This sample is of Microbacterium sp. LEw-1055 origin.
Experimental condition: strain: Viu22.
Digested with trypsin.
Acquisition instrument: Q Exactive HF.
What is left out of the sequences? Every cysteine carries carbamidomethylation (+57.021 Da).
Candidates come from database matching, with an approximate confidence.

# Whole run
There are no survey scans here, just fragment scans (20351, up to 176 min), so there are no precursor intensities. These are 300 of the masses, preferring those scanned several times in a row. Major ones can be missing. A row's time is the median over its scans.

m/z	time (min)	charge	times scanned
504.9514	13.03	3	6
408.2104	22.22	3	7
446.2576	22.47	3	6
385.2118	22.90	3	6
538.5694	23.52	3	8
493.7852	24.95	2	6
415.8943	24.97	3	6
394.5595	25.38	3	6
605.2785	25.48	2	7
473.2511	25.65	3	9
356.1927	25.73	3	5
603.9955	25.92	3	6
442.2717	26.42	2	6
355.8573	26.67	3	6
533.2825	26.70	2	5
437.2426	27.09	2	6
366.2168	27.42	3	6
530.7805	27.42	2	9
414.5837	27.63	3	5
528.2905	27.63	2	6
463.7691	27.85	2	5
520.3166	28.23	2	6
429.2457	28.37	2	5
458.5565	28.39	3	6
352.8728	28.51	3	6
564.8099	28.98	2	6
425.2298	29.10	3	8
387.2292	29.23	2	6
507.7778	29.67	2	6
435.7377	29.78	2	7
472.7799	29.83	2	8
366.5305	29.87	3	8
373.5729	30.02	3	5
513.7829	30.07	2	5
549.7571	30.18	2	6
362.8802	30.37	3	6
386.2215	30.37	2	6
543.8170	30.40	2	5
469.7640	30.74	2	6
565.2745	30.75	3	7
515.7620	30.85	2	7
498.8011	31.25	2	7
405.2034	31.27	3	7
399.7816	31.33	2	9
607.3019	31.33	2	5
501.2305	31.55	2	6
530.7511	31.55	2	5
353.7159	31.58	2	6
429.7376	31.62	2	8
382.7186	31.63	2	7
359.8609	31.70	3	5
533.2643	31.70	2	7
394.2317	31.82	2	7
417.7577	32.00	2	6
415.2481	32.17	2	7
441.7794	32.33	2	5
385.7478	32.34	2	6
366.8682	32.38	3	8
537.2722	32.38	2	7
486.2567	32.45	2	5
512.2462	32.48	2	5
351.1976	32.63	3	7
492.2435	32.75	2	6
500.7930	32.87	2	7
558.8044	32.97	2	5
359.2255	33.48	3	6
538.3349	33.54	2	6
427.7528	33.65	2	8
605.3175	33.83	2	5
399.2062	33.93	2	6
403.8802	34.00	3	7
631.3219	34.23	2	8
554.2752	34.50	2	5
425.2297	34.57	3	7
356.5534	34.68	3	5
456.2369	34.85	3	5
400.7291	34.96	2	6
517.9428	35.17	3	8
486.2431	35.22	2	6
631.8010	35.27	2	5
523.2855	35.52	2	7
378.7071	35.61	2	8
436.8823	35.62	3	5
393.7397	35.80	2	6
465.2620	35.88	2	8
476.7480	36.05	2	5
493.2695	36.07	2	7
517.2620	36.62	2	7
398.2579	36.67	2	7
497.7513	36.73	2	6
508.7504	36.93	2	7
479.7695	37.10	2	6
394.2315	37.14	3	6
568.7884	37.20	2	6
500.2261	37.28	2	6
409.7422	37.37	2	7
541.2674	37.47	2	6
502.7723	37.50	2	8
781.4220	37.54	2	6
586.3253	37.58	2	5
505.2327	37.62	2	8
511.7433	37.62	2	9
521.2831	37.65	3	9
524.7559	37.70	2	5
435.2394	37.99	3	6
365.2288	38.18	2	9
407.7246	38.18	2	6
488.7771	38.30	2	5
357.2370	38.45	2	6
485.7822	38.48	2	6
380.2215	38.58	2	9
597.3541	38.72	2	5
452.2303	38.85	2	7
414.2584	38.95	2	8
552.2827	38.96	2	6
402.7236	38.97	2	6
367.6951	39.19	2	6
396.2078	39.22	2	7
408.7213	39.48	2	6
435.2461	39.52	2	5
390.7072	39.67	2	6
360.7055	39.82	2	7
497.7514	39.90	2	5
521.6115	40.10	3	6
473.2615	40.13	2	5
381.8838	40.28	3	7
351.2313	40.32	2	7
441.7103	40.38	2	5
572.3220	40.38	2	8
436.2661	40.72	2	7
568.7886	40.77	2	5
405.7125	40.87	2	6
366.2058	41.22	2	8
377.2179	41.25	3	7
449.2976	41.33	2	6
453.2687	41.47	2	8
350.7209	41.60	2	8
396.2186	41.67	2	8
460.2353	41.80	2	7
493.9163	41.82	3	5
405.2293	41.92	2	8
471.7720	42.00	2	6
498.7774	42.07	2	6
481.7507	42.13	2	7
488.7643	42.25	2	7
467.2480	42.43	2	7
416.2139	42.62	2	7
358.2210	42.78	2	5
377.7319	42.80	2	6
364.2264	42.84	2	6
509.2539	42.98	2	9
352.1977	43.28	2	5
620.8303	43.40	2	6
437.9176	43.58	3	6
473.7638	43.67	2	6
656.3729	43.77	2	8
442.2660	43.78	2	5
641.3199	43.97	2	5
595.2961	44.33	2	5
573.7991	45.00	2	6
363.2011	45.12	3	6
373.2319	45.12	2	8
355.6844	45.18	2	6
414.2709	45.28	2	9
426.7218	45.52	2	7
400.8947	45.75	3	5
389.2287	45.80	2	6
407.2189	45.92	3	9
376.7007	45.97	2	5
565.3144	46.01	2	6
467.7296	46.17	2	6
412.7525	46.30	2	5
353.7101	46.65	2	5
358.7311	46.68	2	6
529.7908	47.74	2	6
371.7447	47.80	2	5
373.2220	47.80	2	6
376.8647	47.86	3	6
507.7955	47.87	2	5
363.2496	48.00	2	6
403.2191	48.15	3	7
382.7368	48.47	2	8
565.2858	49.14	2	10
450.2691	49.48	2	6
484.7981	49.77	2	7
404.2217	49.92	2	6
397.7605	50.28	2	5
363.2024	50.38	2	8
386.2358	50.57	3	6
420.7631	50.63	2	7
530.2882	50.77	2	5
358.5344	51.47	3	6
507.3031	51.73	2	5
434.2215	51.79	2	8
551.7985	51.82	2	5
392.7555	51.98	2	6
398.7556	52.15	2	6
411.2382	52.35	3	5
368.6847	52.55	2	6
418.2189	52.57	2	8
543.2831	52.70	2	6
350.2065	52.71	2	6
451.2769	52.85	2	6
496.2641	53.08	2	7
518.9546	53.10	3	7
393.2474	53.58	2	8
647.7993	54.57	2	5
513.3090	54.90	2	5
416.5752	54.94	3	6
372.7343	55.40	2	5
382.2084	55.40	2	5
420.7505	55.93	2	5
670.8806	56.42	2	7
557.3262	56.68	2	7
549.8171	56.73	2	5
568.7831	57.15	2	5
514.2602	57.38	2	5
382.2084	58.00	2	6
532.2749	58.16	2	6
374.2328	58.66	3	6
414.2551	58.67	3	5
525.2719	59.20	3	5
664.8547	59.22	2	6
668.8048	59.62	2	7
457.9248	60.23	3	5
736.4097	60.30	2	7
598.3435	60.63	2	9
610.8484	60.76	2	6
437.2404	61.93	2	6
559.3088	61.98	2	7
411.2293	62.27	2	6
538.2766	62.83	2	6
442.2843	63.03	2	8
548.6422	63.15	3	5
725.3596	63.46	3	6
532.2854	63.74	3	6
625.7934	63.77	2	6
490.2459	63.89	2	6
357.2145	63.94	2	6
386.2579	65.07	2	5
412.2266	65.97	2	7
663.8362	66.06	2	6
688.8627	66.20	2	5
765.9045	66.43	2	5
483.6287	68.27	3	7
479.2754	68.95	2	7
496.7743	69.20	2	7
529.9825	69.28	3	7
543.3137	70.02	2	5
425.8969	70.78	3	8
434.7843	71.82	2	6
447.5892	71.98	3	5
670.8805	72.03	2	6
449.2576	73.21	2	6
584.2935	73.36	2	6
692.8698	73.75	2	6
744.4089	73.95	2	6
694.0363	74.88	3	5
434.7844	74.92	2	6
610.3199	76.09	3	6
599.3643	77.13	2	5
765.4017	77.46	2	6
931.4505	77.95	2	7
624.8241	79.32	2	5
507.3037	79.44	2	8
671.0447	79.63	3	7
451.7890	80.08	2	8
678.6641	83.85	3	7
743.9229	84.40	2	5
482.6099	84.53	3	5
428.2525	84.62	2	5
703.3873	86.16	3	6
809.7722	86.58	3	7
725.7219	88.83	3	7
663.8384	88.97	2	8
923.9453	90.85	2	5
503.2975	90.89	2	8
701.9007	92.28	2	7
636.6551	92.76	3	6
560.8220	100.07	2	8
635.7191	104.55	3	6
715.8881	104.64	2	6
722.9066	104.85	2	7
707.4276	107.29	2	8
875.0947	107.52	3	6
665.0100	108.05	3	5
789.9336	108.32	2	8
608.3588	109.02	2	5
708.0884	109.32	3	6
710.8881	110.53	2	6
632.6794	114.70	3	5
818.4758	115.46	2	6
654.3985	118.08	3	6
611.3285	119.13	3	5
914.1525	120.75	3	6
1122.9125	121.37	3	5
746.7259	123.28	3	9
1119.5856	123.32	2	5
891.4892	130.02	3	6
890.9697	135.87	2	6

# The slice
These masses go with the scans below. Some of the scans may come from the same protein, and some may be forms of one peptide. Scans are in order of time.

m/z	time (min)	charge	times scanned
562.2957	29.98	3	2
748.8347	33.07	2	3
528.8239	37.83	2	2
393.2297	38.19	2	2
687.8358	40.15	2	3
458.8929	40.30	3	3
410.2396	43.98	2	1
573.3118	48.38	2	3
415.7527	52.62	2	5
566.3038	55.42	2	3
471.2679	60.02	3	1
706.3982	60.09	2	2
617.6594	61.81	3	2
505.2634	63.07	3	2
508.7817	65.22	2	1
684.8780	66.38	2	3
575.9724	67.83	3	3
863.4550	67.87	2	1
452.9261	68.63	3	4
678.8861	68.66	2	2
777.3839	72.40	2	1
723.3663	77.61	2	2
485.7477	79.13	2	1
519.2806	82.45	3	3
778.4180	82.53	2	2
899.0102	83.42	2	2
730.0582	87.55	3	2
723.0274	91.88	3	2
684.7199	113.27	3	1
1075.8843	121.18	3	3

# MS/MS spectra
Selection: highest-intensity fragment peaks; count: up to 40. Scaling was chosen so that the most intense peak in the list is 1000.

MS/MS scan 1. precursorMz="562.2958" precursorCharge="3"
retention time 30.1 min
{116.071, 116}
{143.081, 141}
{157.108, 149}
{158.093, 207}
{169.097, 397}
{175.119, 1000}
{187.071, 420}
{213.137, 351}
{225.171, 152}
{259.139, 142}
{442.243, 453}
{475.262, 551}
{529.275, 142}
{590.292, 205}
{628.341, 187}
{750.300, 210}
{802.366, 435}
Peptide: RIGDSVVRPDDAQTR [99%]
Source protein: Large ribosomal subunit protein uL30 (rpmD, A0A147F4V7, Microbacterium testaceum)
Fragment assignments: {"y1-H2O": 157.108, "y1-NH3": 158.093, "y1": 175.119, "int. DA": 187.071, "y2-NH3": 259.139, "b4": 442.243, "y4": 475.262, "b5": 529.275, "y5": 590.292, "b6": 628.341, "y7": 802.366}

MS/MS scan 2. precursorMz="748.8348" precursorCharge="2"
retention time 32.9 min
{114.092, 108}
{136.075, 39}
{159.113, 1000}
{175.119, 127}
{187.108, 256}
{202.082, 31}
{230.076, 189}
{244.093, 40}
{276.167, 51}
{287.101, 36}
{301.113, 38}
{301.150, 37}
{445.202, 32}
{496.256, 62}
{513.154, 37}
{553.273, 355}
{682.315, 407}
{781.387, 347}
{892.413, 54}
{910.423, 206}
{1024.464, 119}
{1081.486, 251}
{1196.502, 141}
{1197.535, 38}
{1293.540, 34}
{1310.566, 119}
Peptide: SVNDGNEVEGGYTR [99%]
Fragment assignments: {"Y immonium": 136.075, "a2": 159.113, "y1": 175.119, "b2": 187.108, "int. ND-CO": 202.082, "int. ND": 230.076, "int. NE": 244.093, "y2": 276.167, "int. NDG": 287.101, "int. GNE": 301.113, "b3": 301.150, "y4": 496.256, "y5": 553.273, "y6": 682.315, "y7": 781.387, "y8-H2O": 892.413, "y8": 910.423, "y9": 1024.464, "y10": 1081.486, "y11": 1196.502, "y12-NH3": 1293.540, "y12": 1310.566}

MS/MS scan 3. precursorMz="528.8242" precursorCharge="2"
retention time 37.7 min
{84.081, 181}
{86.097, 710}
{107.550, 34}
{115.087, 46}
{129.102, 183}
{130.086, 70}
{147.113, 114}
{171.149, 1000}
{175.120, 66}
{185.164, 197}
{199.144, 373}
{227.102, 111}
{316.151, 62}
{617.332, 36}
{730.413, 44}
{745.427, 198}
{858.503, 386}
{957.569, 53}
Peptide: VVLAERLEK [99%]
Source protein: Ribosome-binding factor A (rbfA, A0A4Y3QIW7, Microbacterium testaceum)
Fragment assignments: {"K-NH3 immonium": 84.081, "L/I immonium": 86.097, "y1-H2O": 129.102, "y1-NH3": 130.086, "y1": 147.113, "a2": 171.149, "b2": 199.144, "y6": 745.427, "y7": 858.503, "y8": 957.569}

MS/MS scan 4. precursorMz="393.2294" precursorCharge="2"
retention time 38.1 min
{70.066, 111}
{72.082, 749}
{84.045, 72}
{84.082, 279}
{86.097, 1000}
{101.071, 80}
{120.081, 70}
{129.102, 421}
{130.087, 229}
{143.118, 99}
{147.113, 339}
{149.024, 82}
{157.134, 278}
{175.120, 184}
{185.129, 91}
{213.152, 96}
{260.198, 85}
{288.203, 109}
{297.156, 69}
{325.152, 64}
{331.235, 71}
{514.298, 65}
Peptide: ALSPELR [95%]
Source protein: Fumarylacetoacetate hydrolase family protein (PWF71_04960, A0AAJ5VD74, Microbacterium maritypicum)
Fragment assignments: {"P immonium": 70.066, "E-H2O immonium": 84.045, "L/I immonium": 86.097, "a2": 157.134, "y1": 175.120, "b2": 185.129, "y2": 288.203, "y4": 514.298}

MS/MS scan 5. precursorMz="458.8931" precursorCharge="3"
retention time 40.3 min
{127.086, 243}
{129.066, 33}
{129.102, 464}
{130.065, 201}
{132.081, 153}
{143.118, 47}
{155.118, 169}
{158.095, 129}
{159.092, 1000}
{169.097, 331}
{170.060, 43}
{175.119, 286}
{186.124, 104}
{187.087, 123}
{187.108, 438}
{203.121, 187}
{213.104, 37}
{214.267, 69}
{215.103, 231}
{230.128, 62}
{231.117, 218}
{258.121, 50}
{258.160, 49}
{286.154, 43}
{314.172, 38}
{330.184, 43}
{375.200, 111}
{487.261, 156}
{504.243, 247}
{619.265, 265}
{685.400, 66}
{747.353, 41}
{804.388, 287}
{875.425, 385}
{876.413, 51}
Peptide: VDVWAGKDEAER [99%]
Fragment assignments: {"int. AG": 129.066, "y1-NH3": 158.095, "W immonium": 159.092, "y1": 175.119, "int. GK": 186.124, "a2": 187.108, "b2": 215.103, "y2-H2O": 286.154, "b3": 314.172, "y3": 375.200, "y4": 504.243, "y5": 619.265, "y7": 804.388, "y8": 875.425}

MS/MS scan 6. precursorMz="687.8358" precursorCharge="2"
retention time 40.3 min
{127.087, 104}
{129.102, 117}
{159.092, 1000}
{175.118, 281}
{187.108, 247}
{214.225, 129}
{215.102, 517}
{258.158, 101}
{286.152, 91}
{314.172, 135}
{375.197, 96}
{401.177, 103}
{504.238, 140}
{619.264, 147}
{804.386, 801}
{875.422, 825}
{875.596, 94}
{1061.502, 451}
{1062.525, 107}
Same neutral mass as scan 5, at another charge and at about the same time. Recurring here: scan 5's b2, b3, y1, y3, y4, y5, y7 and y8.
Peptide: VDVWAGKDEAER [99%]
Fragment assignments: {"W immonium": 159.092, "y1": 175.118, "a2": 187.108, "b2": 215.102, "y2-H2O": 286.152, "b3": 314.172, "y3": 375.197, "int. DVW": 401.177, "y4": 504.238, "y5": 619.264, "y7": 804.386, "y8": 875.422, "y9": 1061.502}

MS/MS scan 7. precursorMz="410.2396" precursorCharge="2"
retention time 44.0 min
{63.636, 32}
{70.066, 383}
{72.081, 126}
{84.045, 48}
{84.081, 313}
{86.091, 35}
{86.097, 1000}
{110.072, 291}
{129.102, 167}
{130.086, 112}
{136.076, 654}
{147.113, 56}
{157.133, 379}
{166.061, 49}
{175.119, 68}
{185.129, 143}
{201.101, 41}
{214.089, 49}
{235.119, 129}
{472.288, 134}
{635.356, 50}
Peptide: IAYPISR [90%]
Fragment assignments: {"P immonium": 70.066, "L/I immonium": 86.097, "Y immonium": 136.076, "a2": 157.133, "y1": 175.119, "b2": 185.129, "y4": 472.288, "y5": 635.356}

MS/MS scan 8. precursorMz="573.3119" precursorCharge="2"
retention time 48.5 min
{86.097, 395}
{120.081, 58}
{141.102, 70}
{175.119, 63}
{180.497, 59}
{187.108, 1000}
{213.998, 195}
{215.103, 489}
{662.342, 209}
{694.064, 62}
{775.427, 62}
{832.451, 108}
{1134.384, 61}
Peptide: DVVGLAQTGTGK [90%]
Source protein: ATP-dependent RNA helicase DeaD (deaD, A0A4Y3QRU7, Microbacterium testaceum)
Fragment assignments: {"L/I immonium": 86.097, "a2": 187.108, "b2": 215.103, "y7": 662.342, "y8": 775.427, "y9": 832.451}

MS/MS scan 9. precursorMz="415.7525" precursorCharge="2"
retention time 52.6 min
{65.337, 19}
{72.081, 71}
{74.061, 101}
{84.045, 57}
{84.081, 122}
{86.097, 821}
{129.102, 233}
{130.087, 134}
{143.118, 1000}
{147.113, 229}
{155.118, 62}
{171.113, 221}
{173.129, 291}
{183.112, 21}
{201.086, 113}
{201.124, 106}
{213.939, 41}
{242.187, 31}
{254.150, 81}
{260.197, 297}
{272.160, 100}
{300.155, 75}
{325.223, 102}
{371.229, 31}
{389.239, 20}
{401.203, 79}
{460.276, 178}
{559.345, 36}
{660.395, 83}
Peptide: GLTVAELK [99%]
Fragment assignments: {"V immonium": 72.081, "T immonium": 74.061, "E-H2O immonium": 84.045, "K-NH3 immonium": 84.081, "L/I immonium": 86.097, "y1-H2O": 129.102, "y1-NH3": 130.087, "a2": 143.118, "y1": 147.113, "b2": 171.113, "int. TV-CO": 173.129, "int. TV-H2O": 183.112, "int. AE": 201.086, "int. TV": 201.124, "y2-H2O": 242.187, "b3-H2O": 254.150, "y2": 260.197, "b3": 272.160, "int. VAE": 300.155, "b4": 371.229, "y3": 389.239, "int. TVAE": 401.203, "y4": 460.276, "y5": 559.345, "y6": 660.395}

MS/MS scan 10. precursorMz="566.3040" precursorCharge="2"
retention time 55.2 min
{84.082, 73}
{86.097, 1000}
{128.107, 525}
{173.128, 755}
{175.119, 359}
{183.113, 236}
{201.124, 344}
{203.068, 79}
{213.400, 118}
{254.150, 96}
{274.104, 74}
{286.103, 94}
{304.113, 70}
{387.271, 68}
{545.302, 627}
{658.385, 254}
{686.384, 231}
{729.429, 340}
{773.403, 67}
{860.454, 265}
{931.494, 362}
Peptide: VTSDALGEIAR [99%]
Fragment assignments: {"L/I immonium": 86.097, "a2": 173.128, "y1": 175.119, "b2-H2O": 183.113, "b2": 201.124, "int. SD": 203.068, "int. SDA": 274.104, "int. TSD-H2O": 286.103, "int. TSD": 304.113, "y5": 545.302, "y6": 658.385, "y7": 729.429, "y9": 931.494}

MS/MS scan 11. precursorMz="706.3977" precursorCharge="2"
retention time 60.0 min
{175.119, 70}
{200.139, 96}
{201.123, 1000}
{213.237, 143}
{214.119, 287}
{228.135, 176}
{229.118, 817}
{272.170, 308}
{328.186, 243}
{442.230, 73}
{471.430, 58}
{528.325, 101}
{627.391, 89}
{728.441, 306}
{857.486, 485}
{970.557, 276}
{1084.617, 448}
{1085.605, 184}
Peptide: DLVNLETVQKPR [99%]
Fragment assignments: {"y1": 175.119, "int. NL-CO": 200.139, "a2": 201.123, "int. VN": 214.119, "int. NL": 228.135, "b2": 229.118, "y2": 272.170, "b3": 328.186, "b4": 442.230, "y4": 528.325, "y5": 627.391, "y6": 728.441, "y7": 857.486, "y9": 1084.617}

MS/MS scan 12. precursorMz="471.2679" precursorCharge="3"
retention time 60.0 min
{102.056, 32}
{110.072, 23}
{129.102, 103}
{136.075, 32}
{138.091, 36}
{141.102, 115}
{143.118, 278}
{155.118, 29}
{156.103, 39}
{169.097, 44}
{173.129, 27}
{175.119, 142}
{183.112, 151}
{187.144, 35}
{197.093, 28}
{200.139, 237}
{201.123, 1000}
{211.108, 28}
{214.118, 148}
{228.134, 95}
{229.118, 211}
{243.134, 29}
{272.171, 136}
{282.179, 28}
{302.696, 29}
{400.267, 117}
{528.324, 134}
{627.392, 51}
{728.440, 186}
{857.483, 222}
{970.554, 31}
The same neutral mass as scan 11, at another charge and at about the same time. Recurring here: scan 11's b2, y1, y2, y4, y5, y6 and y7.
Peptide: DLVNLETVQKPR [99%]
Fragment assignments: {"E immonium": 102.056, "y1": 175.119, "int. NL-CO": 200.139, "a2": 201.123, "b2-H2O": 211.108, "int. VN": 214.118, "int. NL": 228.134, "b2": 229.118, "int. LE": 243.134, "y2": 272.171, "y3": 400.267, "y4": 528.324, "y5": 627.392, "y6": 728.440, "y7": 857.483}

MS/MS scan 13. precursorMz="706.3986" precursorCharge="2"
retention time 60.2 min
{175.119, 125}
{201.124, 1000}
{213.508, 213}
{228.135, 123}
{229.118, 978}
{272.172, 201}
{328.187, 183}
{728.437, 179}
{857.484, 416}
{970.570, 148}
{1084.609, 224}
Same neutral mass as scan 12, in a different charge state and at about the same time. Shared peaks include scan 12's b2, y1, y2, y6 and y7.
Peptide: DLVNLETVQKPR [99%]
Fragment assignments: {"y1": 175.119, "a2": 201.124, "int. NL": 228.135, "b2": 229.118, "y2": 272.172, "b3": 328.187, "y6": 728.437, "y7": 857.484, "y8": 970.570, "y9": 1084.609}

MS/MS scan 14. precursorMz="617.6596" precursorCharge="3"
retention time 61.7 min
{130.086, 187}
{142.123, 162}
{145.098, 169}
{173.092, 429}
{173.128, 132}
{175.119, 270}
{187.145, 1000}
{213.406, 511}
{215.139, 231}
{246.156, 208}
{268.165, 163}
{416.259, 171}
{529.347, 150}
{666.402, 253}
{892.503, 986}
Peptide: ATLTTIDNEPEHLAVAR [90%]
Fragment assignments: {"a2": 145.098, "b2": 173.092, "y1": 175.119, "int. TL-CO": 187.145, "int. TL": 215.139, "y2": 246.156, "b3-H2O": 268.165, "y4": 416.259, "y5": 529.347, "y6": 666.402, "y8": 892.503}

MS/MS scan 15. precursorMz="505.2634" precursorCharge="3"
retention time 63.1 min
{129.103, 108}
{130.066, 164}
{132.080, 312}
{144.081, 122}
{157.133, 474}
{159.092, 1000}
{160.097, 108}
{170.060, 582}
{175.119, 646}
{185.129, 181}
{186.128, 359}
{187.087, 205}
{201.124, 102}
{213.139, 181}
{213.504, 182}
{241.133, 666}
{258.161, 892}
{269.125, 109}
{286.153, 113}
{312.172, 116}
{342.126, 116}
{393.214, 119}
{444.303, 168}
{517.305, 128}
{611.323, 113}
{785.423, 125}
Peptide: WVALSGDPEDIRR [90%]
Fragment assignments: {"int. AL-CO": 157.133, "W immonium": 159.092, "W immonium 13C": 160.097, "y1": 175.119, "int. AL": 185.129, "int. LS": 201.124, "a2": 258.161, "b2": 286.153, "int. DPE": 342.126, "y6 2+": 393.214, "y3": 444.303, "y6": 785.423}

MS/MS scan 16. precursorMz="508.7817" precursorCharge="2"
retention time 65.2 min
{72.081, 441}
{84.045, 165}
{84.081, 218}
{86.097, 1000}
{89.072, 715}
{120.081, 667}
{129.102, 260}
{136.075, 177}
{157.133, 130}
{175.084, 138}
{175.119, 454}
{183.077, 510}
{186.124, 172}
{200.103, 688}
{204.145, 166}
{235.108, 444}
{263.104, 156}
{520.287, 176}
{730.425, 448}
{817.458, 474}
Peptide: AQSPLTLMR [99%]
Fragment assignments: {"Q-NH3 immonium": 84.045, "L/I immonium": 86.097, "y1": 175.119, "b2-NH3": 183.077, "b2": 200.103, "y4": 520.287, "y6": 730.425, "y7": 817.458}

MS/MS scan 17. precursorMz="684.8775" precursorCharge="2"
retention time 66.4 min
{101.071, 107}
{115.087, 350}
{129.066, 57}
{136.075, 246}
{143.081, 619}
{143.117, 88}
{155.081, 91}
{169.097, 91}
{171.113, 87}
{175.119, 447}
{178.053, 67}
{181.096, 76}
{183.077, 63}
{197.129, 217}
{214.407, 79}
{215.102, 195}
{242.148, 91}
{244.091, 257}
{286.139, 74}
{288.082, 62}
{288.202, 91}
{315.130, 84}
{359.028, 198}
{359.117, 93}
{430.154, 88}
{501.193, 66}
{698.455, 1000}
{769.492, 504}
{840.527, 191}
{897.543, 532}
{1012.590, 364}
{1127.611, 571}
Peptide: AAVDDGAAPTVILR [99%]
Fragment assignments: {"int. GA-CO": 101.071, "a2": 115.087, "int. GA": 129.066, "b2": 143.081, "int. AV-CO": 143.117, "int. AP": 169.097, "int. AV": 171.113, "y1": 175.119, "int. VD": 215.102, "b3": 242.148, "int. DGA": 244.091, "int. AVD": 286.139, "int. DDG": 288.082, "y2": 288.202, "int. DGAA": 315.130, "int. DDGA": 359.117, "y6": 698.455, "y7": 769.492, "y8": 840.527, "y9": 897.543, "y11": 1127.611}

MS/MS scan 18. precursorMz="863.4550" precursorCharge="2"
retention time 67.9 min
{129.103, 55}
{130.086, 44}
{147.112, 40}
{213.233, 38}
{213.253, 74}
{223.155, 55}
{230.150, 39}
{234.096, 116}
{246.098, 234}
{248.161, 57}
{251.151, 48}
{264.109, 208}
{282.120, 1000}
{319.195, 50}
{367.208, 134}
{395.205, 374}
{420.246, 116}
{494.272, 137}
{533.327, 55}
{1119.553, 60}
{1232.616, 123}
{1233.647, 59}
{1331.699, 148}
Peptide: GSHIVLDNDELLTATK [99%]
Fragment assignments: {"y1-H2O": 129.103, "y1-NH3": 130.086, "y1": 147.112, "int. HI-CO": 223.155, "y2-H2O": 230.150, "y2": 248.161, "int. HI": 251.151, "b3-H2O": 264.109, "b3": 282.120, "y3": 319.195, "a4": 367.208, "b4": 395.205, "y4": 420.246, "b5": 494.272, "y5": 533.327, "y10": 1119.553, "y11": 1232.616, "y12": 1331.699}

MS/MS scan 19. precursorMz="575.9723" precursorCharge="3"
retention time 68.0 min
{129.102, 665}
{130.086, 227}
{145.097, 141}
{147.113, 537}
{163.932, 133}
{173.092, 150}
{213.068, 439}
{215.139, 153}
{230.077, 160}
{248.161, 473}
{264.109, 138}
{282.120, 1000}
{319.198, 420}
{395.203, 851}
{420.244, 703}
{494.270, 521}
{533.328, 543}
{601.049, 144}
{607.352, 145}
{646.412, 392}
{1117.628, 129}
Same neutral mass as scan 18, in a different charge state and at about the same time. The peaks in common include that scan's b3, b4, b5, y1, y2, y3, y4 and y5.
Peptide: GSHIVLDNDELLTATK [99%]
Fragment assignments: {"y1-H2O": 129.102, "y1-NH3": 130.086, "int. TA-CO": 145.097, "y1": 147.113, "int. TA": 173.092, "int. LT": 215.139, "int. DN": 230.077, "y2": 248.161, "b3-H2O": 264.109, "b3": 282.120, "y3": 319.198, "b4": 395.203, "y4": 420.244, "b5": 494.270, "y5": 533.328, "b6": 607.352, "y6": 646.412}

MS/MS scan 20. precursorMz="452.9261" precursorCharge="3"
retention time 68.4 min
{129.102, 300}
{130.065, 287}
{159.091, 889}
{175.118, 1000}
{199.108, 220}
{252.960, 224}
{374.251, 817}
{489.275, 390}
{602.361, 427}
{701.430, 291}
Peptide: TPSAIWVIDAKR [99%]
Fragment assignments: {"W immonium": 159.091, "y1": 175.118, "b2": 199.108, "y3": 374.251, "y4": 489.275, "y5": 602.361, "y6": 701.430}

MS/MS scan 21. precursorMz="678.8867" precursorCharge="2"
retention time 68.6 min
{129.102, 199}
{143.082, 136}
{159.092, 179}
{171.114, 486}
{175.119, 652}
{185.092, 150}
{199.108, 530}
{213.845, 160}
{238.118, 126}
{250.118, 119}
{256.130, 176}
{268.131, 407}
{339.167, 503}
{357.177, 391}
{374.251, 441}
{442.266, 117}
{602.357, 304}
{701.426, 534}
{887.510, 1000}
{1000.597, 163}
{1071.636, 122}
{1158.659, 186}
Same neutral mass as scan 20, at another charge and at about the same time. Recurring here: scan 20's b2, y1, y3, y5 and y6.
Peptide: TPSAIWVIDAKR [99%]
Fragment assignments: {"W immonium": 159.092, "a2": 171.114, "y1": 175.119, "int. PS": 185.092, "b2": 199.108, "int. PSA-H2O": 238.118, "int. PSA": 256.130, "b3-H2O": 268.131, "b4-H2O": 339.167, "b4": 357.177, "y3": 374.251, "y5": 602.357, "y6": 701.426, "y7": 887.510, "y8": 1000.597, "y9": 1071.636, "y10": 1158.659}

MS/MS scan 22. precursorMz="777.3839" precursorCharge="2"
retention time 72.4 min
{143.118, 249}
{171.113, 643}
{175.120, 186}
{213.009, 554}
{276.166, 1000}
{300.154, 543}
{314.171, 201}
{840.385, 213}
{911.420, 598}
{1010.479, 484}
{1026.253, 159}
Peptide: VAELMVAYAGGTDTR [99%]
Fragment assignments: {"a2": 143.118, "b2": 171.113, "y1": 175.120, "y2": 276.166, "b3": 300.154, "int. AEL": 314.171, "y8": 840.385, "y9": 911.420, "y10": 1010.479}

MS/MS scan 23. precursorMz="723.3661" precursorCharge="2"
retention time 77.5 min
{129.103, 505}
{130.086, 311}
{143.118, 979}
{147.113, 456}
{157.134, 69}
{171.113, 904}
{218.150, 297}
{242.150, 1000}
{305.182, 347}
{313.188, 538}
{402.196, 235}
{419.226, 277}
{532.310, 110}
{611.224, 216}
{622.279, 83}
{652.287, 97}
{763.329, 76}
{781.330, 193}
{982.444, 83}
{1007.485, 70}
Peptide: none found

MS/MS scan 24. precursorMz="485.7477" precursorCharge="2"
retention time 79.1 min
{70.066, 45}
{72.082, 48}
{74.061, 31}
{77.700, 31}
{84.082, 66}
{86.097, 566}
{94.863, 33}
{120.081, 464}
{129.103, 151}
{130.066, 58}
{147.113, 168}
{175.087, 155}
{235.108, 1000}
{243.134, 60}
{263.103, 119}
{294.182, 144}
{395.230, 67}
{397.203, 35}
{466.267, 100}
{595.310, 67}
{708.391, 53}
Peptide: DFIEATFK [99%]
Fragment assignments: {"T immonium": 74.061, "K-NH3 immonium": 84.082, "L/I immonium": 86.097, "F immonium": 120.081, "y1-H2O": 129.103, "y1": 147.113, "a2": 235.108, "int. IE": 243.134, "b2": 263.103, "y2": 294.182, "y3": 395.230, "y4": 466.267, "y5": 595.310, "y6": 708.391}

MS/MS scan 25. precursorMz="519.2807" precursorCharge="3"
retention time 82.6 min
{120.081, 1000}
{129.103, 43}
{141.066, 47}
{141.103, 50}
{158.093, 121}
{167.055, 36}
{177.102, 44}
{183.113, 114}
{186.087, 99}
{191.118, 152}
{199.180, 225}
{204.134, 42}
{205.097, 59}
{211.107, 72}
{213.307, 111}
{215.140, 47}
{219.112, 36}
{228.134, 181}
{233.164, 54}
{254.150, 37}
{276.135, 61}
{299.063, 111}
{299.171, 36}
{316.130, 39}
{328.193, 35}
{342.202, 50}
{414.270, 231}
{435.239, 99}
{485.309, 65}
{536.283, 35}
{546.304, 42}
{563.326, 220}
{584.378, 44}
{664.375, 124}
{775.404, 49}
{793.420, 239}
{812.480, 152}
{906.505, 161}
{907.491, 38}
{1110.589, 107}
Peptide: INAFGFIETPYRK [99%]
Fragment assignments: {"F immonium": 120.081, "y1-H2O": 129.103, "int. NA-CO": 158.093, "int. FG-CO": 177.102, "int. NA": 186.087, "int. AF-CO": 191.118, "int. FG": 205.097, "b2-NH3": 211.107, "int. AF": 219.112, "b2": 228.134, "int. AFG": 276.135, "b3": 299.171, "y4-NH3": 546.304, "y4": 563.326, "y5": 664.375, "y6-H2O": 775.404, "y6": 793.420, "y7": 906.505, "y9": 1110.589}
Another precursor seems to contribute: IIDLVAPIGK [z=2] - y2 204.134, b3 342.202, y4 414.270, y5 485.309, y6 584.378

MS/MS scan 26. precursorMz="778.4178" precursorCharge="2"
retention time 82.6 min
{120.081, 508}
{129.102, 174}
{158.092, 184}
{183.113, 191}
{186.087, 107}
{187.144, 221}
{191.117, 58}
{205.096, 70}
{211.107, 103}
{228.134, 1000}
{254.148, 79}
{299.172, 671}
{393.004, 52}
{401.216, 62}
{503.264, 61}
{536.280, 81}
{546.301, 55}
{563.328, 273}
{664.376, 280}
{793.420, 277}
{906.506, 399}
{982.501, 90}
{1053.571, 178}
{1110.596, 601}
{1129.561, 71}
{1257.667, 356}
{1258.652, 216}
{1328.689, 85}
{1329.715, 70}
The same neutral mass as scan 25, at another charge and at about the same time. The peaks in common include scan 25's b2, b3, y4, y5, y6, y7 and y9.
Peptide: INAFGFIETPYRK [99%]
Fragment assignments: {"F immonium": 120.081, "y1-H2O": 129.102, "int. NA-CO": 158.092, "int. NA": 186.087, "int. FG": 205.096, "b2-NH3": 211.107, "b2": 228.134, "b3": 299.172, "b5": 503.264, "y4-NH3": 546.301, "y4": 563.328, "y5": 664.376, "y6": 793.420, "y7": 906.506, "y8": 1053.571, "y9": 1110.596, "y10": 1257.667, "y11": 1328.689}

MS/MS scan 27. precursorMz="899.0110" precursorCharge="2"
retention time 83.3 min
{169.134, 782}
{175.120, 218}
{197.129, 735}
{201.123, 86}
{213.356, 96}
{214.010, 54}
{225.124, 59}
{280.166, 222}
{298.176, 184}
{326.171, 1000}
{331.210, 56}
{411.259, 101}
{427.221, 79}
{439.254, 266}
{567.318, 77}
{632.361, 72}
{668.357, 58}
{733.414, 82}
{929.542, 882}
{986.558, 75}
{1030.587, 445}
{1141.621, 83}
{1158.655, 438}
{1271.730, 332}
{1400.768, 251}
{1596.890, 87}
Peptide: VTPVEIQTPVTSTIGVR [99%]
Fragment assignments: {"int. PV-CO": 169.134, "y1": 175.120, "int. PV": 197.129, "b2": 201.123, "b3-H2O": 280.166, "b3": 298.176, "int. PVE": 326.171, "y3": 331.210, "int. TPVE": 427.221, "int. PVEI": 439.254, "int. PVEIQ": 567.318, "y6": 632.361, "int. PVEIQT": 668.357, "y7": 733.414, "y9": 929.542, "y10": 1030.587, "y11-NH3": 1141.621, "y11": 1158.655, "y12": 1271.730, "y13": 1400.768, "y15": 1596.890}

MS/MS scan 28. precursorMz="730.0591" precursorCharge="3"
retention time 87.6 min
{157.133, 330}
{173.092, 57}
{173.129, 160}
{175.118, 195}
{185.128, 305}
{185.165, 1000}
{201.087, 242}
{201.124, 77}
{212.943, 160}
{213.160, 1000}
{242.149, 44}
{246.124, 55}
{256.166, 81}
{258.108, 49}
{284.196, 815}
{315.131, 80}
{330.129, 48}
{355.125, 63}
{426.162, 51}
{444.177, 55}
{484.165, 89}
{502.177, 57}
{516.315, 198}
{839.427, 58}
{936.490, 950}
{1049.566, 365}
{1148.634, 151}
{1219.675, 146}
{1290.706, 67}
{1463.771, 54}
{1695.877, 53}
Peptide: VIAIAEEGDAAVLPHADEVLR [99%]
Fragment assignments: {"int. IA-CO": 157.133, "int. AE-CO": 173.092, "y1": 175.118, "int. IA": 185.128, "a2": 185.165, "int. AE": 201.087, "b2": 213.160, "int. AAV": 242.149, "int. AIA": 256.166, "int. DAA": 258.108, "b3": 284.196, "int. GDAA": 315.131, "int. AEE": 330.129, "y4": 516.315, "y7": 839.427, "y8": 936.490, "y9": 1049.566, "y10": 1148.634, "y11": 1219.675, "y12": 1290.706}

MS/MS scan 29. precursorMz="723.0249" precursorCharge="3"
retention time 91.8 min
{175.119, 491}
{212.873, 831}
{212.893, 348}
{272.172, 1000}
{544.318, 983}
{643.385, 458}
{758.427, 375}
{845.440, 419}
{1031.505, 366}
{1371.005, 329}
Peptide: WKDYSTLEIDASDVVGNVR [90%]
Fragment assignments: {"y1": 175.119, "y5": 544.318, "y6": 643.385, "y8": 845.440, "y10": 1031.505}

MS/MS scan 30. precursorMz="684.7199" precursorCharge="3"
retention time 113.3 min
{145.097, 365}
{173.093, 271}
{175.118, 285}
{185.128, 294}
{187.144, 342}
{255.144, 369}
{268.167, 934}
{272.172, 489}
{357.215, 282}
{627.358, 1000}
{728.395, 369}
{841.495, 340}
Peptide: ATLALLDRLEDLTGAQVPR [90%]
Fragment assignments: {"a2": 145.097, "b2": 173.093, "y1": 175.118, "int. LA": 185.128, "y2-NH3": 255.144, "b3-H2O": 268.167, "y2": 272.172, "b4": 357.215, "y6": 627.358, "y7": 728.395, "y8": 841.495}

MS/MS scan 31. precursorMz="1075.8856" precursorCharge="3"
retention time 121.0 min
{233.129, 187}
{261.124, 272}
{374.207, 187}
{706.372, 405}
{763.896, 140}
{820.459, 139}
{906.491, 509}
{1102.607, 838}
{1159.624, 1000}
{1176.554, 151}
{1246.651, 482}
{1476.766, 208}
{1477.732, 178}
Peptide: ELSSSASTSVNLPYLSLTESGPVSLSETITR [60%]
Fragment assignments: {"int. PY-CO": 233.129, "int. PY": 261.124, "int. LPY": 374.207, "y6": 706.372, "y8": 906.491, "y10": 1102.607, "y11": 1159.624, "b12": 1176.554, "y12": 1246.651, "y14": 1476.766}

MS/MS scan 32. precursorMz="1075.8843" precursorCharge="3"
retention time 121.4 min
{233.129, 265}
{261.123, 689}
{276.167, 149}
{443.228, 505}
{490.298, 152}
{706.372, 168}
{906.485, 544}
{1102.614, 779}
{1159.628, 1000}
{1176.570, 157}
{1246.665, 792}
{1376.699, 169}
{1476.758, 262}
Peptide: ELSSSASTSVNLPYLSLTESGPVSLSETITR [90%]
Fragment assignments: {"int. PY-CO": 233.129, "int. PY": 261.123, "y2": 276.167, "y4": 490.298, "y6": 706.372, "y8": 906.485, "y10": 1102.614, "y11": 1159.628, "b12": 1176.570, "y12": 1246.665, "y14": 1476.758}

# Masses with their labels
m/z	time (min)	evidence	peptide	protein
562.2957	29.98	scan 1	RIGDSVVRPDDAQTR	rpmD
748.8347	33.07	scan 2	SVNDGNEVEGGYTR	-
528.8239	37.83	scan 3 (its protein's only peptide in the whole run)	VVLAERLEK	rbfA (rests on one peptide)
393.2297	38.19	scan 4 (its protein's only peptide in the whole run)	ALSPELR	Fumarylacetoacetate hydrolase family protein (A0AAJ5VD74) (rests on one peptide)
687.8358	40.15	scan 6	VDVWAGKDEAER	-
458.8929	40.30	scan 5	VDVWAGKDEAER	-
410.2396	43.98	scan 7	IAYPISR	-
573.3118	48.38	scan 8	DVVGLAQTGTGK	deaD
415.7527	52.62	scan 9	GLTVAELK	-
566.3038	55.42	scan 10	VTSDALGEIAR	-
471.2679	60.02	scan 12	DLVNLETVQKPR	-
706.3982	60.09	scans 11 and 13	DLVNLETVQKPR	-
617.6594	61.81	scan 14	ATLTTIDNEPEHLAVAR	-
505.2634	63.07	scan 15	WVALSGDPEDIRR	-
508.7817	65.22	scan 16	AQSPLTLMR	-
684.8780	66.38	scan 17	AAVDDGAAPTVILR	-
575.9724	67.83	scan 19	GSHIVLDNDELLTATK	-
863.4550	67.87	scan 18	GSHIVLDNDELLTATK	-
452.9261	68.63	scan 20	TPSAIWVIDAKR	-
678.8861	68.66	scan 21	TPSAIWVIDAKR	-
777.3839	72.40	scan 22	VAELMVAYAGGTDTR	-
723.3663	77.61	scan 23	unknown	-
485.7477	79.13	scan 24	DFIEATFK	-
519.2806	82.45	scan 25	INAFGFIETPYRK	-
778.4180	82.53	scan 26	INAFGFIETPYRK	-
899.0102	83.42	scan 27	VTPVEIQTPVTSTIGVR	-
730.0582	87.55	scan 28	VIAIAEEGDAAVLPHADEVLR	-
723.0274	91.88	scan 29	WKDYSTLEIDASDVVGNVR	-
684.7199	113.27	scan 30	ATLALLDRLEDLTGAQVPR	-
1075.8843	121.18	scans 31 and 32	ELSSSASTSVNLPYLSLTESGPVSLSETITR	-